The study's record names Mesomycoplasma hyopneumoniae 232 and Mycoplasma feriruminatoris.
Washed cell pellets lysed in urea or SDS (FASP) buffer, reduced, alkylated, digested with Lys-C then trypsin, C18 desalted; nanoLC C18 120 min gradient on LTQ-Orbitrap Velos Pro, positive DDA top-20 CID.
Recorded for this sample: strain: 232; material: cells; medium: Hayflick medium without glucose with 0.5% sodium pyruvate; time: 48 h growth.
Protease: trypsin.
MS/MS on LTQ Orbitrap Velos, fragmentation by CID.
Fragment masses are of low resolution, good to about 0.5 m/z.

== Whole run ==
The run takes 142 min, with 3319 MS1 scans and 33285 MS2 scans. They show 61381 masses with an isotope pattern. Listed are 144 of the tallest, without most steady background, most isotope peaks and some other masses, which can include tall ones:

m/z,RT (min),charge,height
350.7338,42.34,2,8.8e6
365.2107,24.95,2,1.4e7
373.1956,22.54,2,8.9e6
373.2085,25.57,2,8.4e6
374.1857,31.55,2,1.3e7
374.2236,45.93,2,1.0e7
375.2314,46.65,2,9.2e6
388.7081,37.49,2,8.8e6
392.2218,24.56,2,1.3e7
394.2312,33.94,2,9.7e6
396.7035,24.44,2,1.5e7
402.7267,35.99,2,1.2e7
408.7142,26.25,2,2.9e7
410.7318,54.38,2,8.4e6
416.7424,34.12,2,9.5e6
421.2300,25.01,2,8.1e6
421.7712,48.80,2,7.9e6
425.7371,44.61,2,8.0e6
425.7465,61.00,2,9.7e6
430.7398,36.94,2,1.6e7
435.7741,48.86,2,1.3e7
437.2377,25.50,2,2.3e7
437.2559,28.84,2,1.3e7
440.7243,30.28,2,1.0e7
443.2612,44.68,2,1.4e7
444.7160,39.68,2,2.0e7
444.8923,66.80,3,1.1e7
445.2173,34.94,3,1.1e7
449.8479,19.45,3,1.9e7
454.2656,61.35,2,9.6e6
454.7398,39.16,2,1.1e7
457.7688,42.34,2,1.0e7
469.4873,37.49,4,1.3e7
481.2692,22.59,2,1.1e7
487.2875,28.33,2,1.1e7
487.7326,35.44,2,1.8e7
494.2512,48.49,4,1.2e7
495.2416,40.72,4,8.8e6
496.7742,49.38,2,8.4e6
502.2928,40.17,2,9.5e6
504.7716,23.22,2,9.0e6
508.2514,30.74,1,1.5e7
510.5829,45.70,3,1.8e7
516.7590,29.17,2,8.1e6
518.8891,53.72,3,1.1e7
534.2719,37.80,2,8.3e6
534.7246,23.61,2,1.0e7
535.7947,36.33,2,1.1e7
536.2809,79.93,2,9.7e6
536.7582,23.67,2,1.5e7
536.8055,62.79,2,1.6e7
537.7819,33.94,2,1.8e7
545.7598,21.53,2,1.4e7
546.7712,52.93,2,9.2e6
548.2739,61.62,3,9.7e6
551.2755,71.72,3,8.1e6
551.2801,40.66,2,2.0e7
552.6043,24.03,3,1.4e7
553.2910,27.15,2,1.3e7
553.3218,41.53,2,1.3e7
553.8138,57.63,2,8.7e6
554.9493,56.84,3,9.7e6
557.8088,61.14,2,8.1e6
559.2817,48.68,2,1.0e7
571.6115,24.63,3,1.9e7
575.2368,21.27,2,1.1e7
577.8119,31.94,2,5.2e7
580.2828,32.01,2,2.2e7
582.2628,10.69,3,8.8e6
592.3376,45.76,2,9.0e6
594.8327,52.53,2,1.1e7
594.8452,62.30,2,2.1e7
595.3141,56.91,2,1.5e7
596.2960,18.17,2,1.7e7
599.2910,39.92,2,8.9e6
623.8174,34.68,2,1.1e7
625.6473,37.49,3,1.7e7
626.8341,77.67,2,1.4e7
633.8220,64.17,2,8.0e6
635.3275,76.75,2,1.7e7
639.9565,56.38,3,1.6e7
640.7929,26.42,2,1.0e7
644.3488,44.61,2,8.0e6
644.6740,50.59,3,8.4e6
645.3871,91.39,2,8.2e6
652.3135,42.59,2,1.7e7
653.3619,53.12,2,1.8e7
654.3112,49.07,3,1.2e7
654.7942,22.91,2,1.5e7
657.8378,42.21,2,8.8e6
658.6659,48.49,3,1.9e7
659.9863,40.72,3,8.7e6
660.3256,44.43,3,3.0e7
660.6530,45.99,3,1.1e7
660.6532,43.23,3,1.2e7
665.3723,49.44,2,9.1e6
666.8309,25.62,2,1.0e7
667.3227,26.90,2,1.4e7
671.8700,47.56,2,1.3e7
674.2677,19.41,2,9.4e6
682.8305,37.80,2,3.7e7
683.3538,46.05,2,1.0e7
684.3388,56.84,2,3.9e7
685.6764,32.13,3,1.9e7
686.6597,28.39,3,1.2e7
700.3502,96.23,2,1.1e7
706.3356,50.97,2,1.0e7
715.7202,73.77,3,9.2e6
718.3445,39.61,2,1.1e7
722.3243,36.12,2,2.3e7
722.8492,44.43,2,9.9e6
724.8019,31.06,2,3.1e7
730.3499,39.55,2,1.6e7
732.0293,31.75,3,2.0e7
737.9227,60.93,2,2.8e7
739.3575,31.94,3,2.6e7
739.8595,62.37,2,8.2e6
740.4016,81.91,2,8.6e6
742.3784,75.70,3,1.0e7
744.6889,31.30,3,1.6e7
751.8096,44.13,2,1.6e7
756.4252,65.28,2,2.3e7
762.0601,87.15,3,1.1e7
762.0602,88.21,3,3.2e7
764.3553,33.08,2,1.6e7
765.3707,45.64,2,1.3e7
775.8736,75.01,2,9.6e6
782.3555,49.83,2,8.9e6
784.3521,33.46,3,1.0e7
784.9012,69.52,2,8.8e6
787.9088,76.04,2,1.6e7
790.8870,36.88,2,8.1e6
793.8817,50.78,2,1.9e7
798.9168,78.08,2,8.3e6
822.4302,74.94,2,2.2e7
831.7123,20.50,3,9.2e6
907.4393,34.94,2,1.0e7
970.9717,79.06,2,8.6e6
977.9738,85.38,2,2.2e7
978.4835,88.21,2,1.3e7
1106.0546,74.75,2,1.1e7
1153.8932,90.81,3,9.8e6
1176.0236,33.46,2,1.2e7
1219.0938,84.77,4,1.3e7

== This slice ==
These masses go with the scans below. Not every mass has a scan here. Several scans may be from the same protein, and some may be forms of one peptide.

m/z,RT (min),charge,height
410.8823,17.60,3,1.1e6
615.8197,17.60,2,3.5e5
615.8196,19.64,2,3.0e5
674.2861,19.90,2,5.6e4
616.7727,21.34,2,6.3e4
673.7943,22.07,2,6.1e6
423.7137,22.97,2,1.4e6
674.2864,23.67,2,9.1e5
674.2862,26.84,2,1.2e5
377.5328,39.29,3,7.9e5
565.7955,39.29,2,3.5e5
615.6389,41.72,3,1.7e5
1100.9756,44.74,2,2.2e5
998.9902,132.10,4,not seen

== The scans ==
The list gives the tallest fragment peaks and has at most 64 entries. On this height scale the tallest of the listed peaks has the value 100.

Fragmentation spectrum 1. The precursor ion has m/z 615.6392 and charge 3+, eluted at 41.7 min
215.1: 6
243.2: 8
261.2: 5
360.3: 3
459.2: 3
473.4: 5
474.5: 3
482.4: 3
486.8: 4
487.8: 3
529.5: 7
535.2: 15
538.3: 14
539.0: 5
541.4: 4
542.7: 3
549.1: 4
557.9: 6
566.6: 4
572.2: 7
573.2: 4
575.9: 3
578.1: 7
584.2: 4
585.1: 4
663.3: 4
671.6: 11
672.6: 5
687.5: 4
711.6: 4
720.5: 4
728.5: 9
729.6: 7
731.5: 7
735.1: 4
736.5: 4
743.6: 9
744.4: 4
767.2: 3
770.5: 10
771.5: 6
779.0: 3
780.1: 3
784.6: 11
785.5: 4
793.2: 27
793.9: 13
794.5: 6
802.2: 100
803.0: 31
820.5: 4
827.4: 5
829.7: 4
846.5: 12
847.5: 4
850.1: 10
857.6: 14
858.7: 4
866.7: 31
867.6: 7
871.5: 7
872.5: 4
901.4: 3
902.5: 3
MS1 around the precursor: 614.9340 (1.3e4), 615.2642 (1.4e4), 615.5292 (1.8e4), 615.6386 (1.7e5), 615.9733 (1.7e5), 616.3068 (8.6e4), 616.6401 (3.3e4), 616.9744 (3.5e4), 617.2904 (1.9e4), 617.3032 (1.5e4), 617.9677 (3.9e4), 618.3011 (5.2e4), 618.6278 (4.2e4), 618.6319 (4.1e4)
Best candidate: IEFNHETKDEEIVNK - 99%
What each peak is:
* 243.2 = b2
* 261.2 = y2
* 360.3 = y3
* 473.4 = y4
* 535.2 = y13^3
* 538.3 = y9^2
* 557.9 = b9^2
* 671.6 = y11^2
* 728.5 = y12^2
* 731.5 = y6
* 743.6 = b12^2
* 770.5 = b6
* 771.5 = b6+i
* 793.2 = b13^2 or y13-H2O^2
* 802.2 = y13^2
* 846.5 = y7
* 847.5 = y7+i
* 850.1 = b14^2
* 857.6 = y14-H2O^2
* 866.7 = y14^2
* 871.5 = b7
* 872.5 = b7+i

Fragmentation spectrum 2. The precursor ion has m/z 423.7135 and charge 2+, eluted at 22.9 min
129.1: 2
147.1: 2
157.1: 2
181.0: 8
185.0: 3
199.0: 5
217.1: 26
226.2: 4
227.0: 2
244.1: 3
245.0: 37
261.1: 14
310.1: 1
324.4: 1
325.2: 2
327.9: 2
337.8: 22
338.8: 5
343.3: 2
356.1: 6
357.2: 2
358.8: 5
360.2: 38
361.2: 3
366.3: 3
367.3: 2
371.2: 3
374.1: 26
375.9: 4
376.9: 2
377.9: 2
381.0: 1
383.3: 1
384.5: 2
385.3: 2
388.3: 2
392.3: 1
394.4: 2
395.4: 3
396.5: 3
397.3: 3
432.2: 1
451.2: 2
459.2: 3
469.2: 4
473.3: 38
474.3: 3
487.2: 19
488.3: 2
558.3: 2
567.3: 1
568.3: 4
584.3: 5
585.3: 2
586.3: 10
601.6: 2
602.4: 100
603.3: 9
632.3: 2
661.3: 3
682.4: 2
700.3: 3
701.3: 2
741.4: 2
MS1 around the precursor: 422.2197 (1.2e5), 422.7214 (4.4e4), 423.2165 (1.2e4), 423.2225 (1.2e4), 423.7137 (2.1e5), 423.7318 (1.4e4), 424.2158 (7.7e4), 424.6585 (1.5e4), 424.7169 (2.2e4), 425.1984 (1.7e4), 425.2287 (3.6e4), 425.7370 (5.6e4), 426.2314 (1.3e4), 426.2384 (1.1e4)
Relative to scan 1, this peptide measures about 998.48 Da lighter. Recurring here: scan 1's y2, y3 and y4.
Best candidate: DEEIVNK - 99%
What each peak is:
* 147.1 = y1
* 217.1 = a2
* 244.1 = y2-NH3
* 245.0 = b2
* 261.1 = y2
* 356.1 = b3-H2O
* 360.2 = y3
* 361.2 = y3+i
* 366.3 = y6^2
* 374.1 = b3
* 459.2 = a4
* 469.2 = b4-H2O
* 473.3 = y4
* 474.3 = y4+i
* 487.2 = b4
* 488.3 = b4+i
* 568.3 = b5-H2O
* 584.3 = y5-H2O
* 586.3 = b5
* 602.4 = y5
* 603.3 = y5+i
* 700.3 = b6

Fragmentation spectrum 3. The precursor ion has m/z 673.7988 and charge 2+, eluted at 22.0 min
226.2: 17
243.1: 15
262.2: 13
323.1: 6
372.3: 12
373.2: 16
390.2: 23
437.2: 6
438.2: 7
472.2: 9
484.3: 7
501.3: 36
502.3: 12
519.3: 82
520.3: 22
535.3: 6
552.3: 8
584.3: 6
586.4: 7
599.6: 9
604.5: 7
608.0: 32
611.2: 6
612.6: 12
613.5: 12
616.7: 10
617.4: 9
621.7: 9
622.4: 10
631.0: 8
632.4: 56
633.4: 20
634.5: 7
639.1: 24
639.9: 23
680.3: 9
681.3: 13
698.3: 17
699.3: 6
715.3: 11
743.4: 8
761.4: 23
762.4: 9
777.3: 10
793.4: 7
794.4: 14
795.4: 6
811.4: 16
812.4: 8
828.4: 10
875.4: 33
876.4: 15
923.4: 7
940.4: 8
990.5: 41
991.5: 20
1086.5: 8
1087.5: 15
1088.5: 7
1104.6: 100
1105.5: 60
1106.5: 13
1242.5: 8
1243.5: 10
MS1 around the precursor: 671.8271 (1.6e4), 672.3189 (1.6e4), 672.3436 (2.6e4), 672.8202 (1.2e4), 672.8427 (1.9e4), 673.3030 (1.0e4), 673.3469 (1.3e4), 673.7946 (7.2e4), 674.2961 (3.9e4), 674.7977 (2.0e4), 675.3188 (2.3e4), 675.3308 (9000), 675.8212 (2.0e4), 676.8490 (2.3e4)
Best candidate: NQNDNEIEQDK - 90%
What each peak is:
* 226.2 = b2-NH3
* 243.1 = b2
* 262.2 = y2
* 372.3 = y3-H2O or y6-H2O^2
* 373.2 = y3-NH3
* 390.2 = y3
* 438.2 = y7^2
* 472.2 = b4
* 501.3 = y4-H2O
* 519.3 = y4
* 520.3 = y4+i
* 586.4 = b5
* 608.0 = y10-H2O^2
* 632.4 = y5
* 633.4 = y5+i
* 698.3 = b6-NH3
* 699.3 = b6-NH3+i
* 715.3 = b6
* 743.4 = y6-H2O
* 761.4 = y6
* 762.4 = y6+i
* 811.4 = b7-NH3
* 812.4 = b7-NH3+i
* 828.4 = b7
* 875.4 = y7
* 876.4 = y7+i
* 940.4 = b8-NH3
* 990.5 = y8
* 991.5 = y8+i
* 1086.5 = y9-H2O
* 1087.5 = y9-NH3
* 1088.5 = y9-NH3+i
* 1104.6 = y9
* 1105.5 = y9+i

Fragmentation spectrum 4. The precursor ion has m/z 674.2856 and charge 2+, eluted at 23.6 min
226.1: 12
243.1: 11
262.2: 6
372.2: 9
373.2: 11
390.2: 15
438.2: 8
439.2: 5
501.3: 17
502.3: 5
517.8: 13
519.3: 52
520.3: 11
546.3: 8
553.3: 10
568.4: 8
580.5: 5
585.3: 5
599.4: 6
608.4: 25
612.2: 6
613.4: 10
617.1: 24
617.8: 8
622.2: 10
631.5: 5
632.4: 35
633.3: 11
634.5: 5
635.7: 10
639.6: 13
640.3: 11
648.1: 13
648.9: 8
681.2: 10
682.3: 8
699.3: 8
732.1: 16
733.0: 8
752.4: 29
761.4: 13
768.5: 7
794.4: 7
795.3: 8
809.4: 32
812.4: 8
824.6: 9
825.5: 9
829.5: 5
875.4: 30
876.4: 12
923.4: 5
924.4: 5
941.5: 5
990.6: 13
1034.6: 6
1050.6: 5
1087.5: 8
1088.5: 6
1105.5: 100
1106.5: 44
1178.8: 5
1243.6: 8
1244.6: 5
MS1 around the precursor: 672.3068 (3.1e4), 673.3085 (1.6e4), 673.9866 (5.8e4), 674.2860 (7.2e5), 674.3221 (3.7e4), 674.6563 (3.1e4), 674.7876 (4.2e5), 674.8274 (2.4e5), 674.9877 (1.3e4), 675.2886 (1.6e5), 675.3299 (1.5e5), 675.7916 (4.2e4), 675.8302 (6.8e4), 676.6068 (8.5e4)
Against scan 3, the neutral mass is about 0.97 Da heavier. The peaks in common include that scan's y2, y3, y4, y5, y6, y7, y7^2 and y8.
Best candidate: NQN(deam)DNEIEQDK - 98%
What each peak is:
* 226.1 = b2-NH3
* 243.1 = b2
* 262.2 = y2
* 372.2 = y3-H2O or y6-H2O^2
* 373.2 = y3-NH3
* 390.2 = y3
* 438.2 = y7^2
* 501.3 = y4-H2O
* 519.3 = y4
* 520.3 = y4+i
* 553.3 = y9^2
* 608.4 = y10-H2O^2
* 632.4 = y5
* 633.3 = y5+i
* 699.3 = b6-NH3
* 761.4 = y6
* 812.4 = b7-NH3
* 829.5 = b7
* 875.4 = y7
* 876.4 = y7+i
* 941.5 = b8-NH3
* 990.6 = y8
* 1087.5 = y9-H2O
* 1105.5 = y9
* 1106.5 = y9+i

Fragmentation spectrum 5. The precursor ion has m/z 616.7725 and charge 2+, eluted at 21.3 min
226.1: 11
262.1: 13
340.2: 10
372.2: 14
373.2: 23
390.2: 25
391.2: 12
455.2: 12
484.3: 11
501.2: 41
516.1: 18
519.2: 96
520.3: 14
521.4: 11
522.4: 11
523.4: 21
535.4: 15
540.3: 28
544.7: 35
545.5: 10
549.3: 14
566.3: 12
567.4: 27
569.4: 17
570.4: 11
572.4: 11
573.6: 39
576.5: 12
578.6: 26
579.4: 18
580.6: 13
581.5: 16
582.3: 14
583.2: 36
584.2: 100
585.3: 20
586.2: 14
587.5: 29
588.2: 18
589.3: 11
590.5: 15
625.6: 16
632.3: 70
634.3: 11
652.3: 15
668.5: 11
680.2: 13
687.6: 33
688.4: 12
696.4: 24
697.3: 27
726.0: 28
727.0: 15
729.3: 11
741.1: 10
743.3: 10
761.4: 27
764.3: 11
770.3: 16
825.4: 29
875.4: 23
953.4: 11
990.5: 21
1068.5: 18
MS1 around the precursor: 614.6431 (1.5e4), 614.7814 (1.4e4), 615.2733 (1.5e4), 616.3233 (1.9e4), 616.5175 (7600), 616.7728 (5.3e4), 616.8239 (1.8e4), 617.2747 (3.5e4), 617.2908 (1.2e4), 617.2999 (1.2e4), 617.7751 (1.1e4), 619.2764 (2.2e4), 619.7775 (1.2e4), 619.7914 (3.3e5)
Compared with scan 3, this peptide measures about 114.05 Da lighter. The peaks in common include that scan's y2, y3, y4, y5, y6, y7 and y8.
Best candidate: QNDNEIEQDK - 99%
What each peak is:
* 226.1 = b2-NH3
* 262.1 = y2
* 340.2 = b3-H2O
* 372.2 = y3-H2O or y6-H2O^2
* 373.2 = y3-NH3
* 390.2 = y3
* 455.2 = b4-NH3
* 501.2 = y4-H2O
* 519.2 = y4
* 520.3 = y4+i
* 583.2 = b5-H2O
* 584.2 = b5-NH3
* 585.3 = b5-NH3+i
* 632.3 = y5
* 696.4 = b6-H2O
* 697.3 = b6-NH3
* 743.3 = y6-H2O
* 761.4 = y6
* 825.4 = b7-H2O
* 875.4 = y7
* 953.4 = b8-H2O
* 990.5 = y8
* 1068.5 = b9-H2O

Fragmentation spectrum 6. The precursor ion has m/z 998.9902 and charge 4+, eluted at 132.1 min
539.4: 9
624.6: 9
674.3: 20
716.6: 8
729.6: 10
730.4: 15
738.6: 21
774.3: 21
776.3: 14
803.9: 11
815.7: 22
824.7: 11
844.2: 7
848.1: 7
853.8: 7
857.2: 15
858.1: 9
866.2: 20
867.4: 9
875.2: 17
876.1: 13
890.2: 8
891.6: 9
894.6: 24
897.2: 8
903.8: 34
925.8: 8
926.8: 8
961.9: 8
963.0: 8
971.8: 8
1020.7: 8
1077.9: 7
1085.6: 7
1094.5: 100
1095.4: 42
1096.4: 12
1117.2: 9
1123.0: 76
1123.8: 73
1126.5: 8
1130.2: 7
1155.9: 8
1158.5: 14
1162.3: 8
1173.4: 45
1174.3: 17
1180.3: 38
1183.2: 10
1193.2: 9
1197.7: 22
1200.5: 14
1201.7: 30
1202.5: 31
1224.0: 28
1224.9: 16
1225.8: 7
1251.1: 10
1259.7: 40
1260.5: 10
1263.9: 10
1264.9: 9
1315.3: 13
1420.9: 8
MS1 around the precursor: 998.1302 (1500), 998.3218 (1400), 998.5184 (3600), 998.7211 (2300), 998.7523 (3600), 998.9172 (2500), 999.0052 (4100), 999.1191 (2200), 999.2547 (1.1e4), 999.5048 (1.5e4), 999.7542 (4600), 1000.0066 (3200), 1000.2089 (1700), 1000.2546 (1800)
Best candidate: no reliable match

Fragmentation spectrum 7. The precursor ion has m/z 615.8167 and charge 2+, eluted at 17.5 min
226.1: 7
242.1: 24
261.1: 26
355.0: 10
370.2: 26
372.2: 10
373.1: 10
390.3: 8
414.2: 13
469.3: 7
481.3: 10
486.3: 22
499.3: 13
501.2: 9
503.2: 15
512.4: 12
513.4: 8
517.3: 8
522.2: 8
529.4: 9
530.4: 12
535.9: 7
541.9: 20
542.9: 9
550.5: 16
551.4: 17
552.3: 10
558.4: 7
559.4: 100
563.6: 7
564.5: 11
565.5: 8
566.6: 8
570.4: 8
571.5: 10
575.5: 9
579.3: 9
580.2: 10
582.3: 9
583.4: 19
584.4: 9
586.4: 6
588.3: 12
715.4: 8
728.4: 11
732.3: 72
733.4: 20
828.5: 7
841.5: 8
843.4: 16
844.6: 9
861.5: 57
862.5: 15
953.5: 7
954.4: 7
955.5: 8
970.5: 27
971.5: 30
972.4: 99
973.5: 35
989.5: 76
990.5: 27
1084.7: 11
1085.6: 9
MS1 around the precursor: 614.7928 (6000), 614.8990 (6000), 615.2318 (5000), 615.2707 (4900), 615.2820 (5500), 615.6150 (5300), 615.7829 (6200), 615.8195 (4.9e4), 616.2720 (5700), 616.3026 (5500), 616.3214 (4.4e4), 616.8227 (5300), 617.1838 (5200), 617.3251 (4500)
Best candidate: IKQENN(deam)LENK - 85%; or IKQEN(deam)NLENK - 15%
What each peak is (top candidate):
* 242.1 = b2
* 261.1 = y2
* 370.2 = b3
* 372.2 = y3-H2O
* 390.3 = y3
* 481.3 = b4-H2O
* 499.3 = b4
* 503.2 = y4
* 559.4 = y9^2
* 715.4 = y6-NH3
* 728.4 = b6
* 732.3 = y6
* 733.4 = y6+i
* 841.5 = b7
* 843.4 = y7-H2O
* 844.6 = y7-H2O+i
* 861.5 = y7
* 862.5 = y7+i
* 953.5 = b8-NH3
* 970.5 = b8
* 972.4 = y8-NH3
* 973.5 = y8-NH3+i
* 989.5 = y8
* 990.5 = y8+i
* 1084.7 = b9
* 1085.6 = b9+i

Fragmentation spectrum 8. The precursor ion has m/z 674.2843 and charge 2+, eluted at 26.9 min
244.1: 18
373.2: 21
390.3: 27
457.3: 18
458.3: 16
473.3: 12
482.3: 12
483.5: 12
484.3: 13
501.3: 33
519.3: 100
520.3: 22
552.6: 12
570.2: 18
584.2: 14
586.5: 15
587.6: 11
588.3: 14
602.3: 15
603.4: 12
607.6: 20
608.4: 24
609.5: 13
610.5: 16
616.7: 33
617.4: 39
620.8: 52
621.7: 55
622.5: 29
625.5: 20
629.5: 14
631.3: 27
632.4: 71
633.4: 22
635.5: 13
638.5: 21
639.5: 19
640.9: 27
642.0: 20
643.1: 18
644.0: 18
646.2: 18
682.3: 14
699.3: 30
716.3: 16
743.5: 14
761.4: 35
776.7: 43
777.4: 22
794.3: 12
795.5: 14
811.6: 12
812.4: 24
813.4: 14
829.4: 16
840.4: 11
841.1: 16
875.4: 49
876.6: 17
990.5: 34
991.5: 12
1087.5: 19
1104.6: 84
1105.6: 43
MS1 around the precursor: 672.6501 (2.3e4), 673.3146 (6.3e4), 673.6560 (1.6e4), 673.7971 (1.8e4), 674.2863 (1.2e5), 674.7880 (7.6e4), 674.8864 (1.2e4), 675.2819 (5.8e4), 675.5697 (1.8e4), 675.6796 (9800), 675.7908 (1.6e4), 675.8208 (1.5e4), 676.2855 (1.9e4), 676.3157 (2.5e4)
Same precursor as scan 4, but 3 min later. A modification may sit on another residue here, which would move the fragments between the two sites. Recurring here: that scan's b7, y3, y4, y5, y6, y7 and y8.
Best candidate: N(deam)QNDNEIEQDK - 80%; or NQ(deam)NDNEIEQDK - 15%
What each peak is (top candidate):
* 244.1 = b2
* 373.2 = y3-NH3
* 390.3 = y3
* 473.3 = b4
* 501.3 = y4-H2O
* 519.3 = y4
* 520.3 = y4+i
* 570.2 = b5-NH3
* 632.4 = y5
* 633.4 = y5+i
* 716.3 = b6
* 761.4 = y6
* 812.4 = b7-NH3
* 813.4 = b7-NH3+i
* 829.4 = b7
* 875.4 = y7
* 876.6 = y7+i
* 990.5 = y8
* 991.5 = y8+i
* 1087.5 = y9-NH3
* 1104.6 = y9
* 1105.6 = y9+i

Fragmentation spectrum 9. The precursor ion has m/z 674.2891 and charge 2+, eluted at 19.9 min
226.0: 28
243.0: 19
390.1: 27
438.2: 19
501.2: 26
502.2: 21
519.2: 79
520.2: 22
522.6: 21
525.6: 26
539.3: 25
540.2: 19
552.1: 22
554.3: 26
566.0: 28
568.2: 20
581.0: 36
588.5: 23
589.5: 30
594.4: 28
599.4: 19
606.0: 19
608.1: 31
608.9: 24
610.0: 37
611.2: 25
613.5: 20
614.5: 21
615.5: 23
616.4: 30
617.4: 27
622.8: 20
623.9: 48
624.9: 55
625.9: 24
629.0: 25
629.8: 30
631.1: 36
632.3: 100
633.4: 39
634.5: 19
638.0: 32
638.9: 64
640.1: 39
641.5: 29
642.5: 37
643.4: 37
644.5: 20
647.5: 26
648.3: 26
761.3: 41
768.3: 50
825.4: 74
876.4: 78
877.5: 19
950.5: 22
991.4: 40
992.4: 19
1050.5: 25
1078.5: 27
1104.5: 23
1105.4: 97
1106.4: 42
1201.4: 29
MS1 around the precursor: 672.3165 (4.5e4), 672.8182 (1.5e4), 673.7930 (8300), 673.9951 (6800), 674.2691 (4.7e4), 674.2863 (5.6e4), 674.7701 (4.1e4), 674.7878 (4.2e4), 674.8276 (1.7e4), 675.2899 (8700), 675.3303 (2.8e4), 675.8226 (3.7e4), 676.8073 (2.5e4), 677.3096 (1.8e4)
The same precursor as scan 4, but 4 min earlier. A modification may sit on another residue here, which would move the fragments between the two sites. Shared peaks include that scan's b2, y3, y4, y5, y6 and y9.
Best candidate: NQNDN(deam)EIEQDK - 98%
What each peak is:
* 226.0 = b2-NH3
* 243.0 = b2
* 390.1 = y3
* 501.2 = y4-H2O
* 519.2 = y4
* 520.2 = y4+i
* 632.3 = y5
* 633.4 = y5+i
* 761.3 = y6
* 876.4 = y7
* 877.5 = y7+i
* 991.4 = y8
* 992.4 = y8+i
* 1105.4 = y9
* 1106.4 = y9+i
* 1201.4 = b10

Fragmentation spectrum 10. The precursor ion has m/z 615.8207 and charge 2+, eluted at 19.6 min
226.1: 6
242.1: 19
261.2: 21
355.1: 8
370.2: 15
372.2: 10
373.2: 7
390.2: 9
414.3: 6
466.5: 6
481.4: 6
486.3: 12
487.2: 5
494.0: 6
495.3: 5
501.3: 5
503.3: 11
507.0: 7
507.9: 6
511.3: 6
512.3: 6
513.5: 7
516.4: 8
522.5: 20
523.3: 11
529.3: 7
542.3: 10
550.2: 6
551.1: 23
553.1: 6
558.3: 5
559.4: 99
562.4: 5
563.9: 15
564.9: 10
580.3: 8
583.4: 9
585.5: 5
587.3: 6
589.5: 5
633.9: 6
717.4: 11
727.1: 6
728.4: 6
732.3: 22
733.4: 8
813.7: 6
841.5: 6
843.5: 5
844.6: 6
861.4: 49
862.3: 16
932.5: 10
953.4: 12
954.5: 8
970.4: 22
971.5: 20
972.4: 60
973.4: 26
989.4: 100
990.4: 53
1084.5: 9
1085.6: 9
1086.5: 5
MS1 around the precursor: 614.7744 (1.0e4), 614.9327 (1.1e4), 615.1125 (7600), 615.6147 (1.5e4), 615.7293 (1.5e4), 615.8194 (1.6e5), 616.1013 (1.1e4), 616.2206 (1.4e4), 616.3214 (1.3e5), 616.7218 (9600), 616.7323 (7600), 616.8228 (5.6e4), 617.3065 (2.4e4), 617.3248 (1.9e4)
The same precursor as scan 7, but 2 min later. Recurring here: scan 7's b9, y2, y3, y4, y6, y7, y8 and y9^2.
Best candidate: IKQENN(deam)LENK - 75%; or IKQEN(deam)NLENK - 20%
What each peak is (top candidate):
* 242.1 = b2
* 261.2 = y2
* 370.2 = b3
* 372.2 = y3-H2O
* 390.2 = y3
* 481.4 = b4-H2O
* 495.3 = y8^2
* 503.3 = y4
* 559.4 = y9^2
* 728.4 = b6
* 732.3 = y6
* 733.4 = y6+i
* 841.5 = b7
* 843.5 = y7-H2O
* 861.4 = y7
* 862.3 = y7+i
* 953.4 = b8-NH3
* 954.5 = b8-NH3+i
* 970.4 = b8
* 972.4 = y8-NH3
* 973.4 = y8-NH3+i
* 989.4 = y8
* 990.4 = y8+i
* 1084.5 = b9

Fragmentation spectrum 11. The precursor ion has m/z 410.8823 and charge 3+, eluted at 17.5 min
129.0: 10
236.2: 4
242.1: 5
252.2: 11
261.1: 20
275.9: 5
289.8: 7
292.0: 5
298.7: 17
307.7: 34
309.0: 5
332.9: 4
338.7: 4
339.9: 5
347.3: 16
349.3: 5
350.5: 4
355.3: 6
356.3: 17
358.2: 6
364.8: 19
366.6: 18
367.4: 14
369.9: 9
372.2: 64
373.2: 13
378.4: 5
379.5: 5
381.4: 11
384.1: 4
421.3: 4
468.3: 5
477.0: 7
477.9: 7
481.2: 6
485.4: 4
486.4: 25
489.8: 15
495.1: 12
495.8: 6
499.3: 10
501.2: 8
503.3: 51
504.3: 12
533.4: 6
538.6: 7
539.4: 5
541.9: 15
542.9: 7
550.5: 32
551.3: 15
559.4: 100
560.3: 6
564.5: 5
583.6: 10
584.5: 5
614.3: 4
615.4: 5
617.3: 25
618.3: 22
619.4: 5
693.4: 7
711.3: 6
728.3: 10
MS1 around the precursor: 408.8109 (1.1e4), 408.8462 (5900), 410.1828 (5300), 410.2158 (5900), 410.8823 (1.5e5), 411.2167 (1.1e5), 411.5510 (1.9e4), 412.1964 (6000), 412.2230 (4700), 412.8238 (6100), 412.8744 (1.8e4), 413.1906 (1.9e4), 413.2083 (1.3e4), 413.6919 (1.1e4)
Same neutral mass as scan 7, at another charge and at about the same time. A modification may sit on another residue here, which would move the fragments between the two sites. Recurring here: scan 7's b2, b4, b6, y2, y4 and y9^2.
Best candidate: IKQEN(deam)NLENK - 85%; or IKQENN(deam)LENK - 5%
What each peak is (top candidate):
* 129.0 = y1-H2O
* 242.1 = b2
* 252.2 = y4^2
* 261.1 = y2
* 298.7 = b5-H2O^2
* 307.7 = b5^2
* 364.8 = b6^2
* 366.6 = y6^2
* 372.2 = y3-H2O
* 373.2 = y3-H2O+i
* 421.3 = b7^2
* 495.1 = y8^2
* 499.3 = b4
* 503.3 = y4
* 504.3 = y4+i
* 559.4 = y9^2
* 614.3 = b5
* 617.3 = y5
* 728.3 = b6

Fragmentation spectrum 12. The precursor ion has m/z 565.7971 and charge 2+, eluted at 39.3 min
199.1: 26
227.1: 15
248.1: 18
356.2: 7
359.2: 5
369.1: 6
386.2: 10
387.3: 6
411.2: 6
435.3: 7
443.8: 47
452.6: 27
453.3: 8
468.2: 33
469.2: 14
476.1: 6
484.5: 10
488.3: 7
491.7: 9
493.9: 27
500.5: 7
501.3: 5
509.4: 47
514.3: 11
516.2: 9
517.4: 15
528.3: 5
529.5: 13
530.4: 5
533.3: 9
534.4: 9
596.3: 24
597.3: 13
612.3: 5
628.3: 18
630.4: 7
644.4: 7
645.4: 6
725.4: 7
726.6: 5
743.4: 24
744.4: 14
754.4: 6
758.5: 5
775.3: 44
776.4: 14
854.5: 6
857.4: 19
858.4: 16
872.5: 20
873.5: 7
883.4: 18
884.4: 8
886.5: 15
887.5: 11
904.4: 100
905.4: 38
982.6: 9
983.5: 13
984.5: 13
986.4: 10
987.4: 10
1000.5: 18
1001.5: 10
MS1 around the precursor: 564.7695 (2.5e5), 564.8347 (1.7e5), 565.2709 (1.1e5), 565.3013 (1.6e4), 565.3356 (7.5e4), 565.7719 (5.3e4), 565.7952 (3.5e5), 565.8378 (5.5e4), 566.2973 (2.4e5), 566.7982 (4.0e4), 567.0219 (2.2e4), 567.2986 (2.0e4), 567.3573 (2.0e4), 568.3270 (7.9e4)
Best candidate: LIEFNHETK - 99%
What each peak is:
* 199.1 = a2
* 227.1 = b2
* 248.1 = y2
* 356.2 = b3
* 359.2 = y3-H2O
* 443.8 = y7-H2O^2
* 452.6 = y7^2
* 509.4 = y8^2
* 514.3 = y4
* 628.3 = y5
* 754.4 = b6
* 775.3 = y6
* 776.4 = y6+i
* 883.4 = b7
* 884.4 = b7+i
* 904.4 = y7
* 905.4 = y7+i
* 984.5 = b8

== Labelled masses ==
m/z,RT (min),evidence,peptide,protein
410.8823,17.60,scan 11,IKQEN(deam)NLENK (site uncertain),tig
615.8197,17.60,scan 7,IKQENN(deam)LENK (site uncertain),tig
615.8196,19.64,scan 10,IKQENN(deam)LENK (site uncertain),tig
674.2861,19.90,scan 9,NQNDN(deam)EIEQDK,tig
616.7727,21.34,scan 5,QNDNEIEQDK,tig
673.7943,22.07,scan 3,NQNDNEIEQDK,tig
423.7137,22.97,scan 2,DEEIVNK,tig
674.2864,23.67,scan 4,NQN(deam)DNEIEQDK,tig
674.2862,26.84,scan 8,N(deam)QNDNEIEQDK (site uncertain),tig
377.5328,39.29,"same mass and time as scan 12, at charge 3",LIEFNHETK,tig
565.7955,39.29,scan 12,LIEFNHETK,tig
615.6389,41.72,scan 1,IEFNHETKDEEIVNK,tig
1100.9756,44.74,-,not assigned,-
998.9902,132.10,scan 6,not assigned,-

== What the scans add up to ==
- Scans 1, 2, 3, 4, 5, 7, 8, 9, 10, 11 and 12: 6 peptides of Trigger factor (tig, Q601G9, Mesomycoplasma hyopneumoniae). These scans cover residues 420-446 and 456-465 of its 465 residues.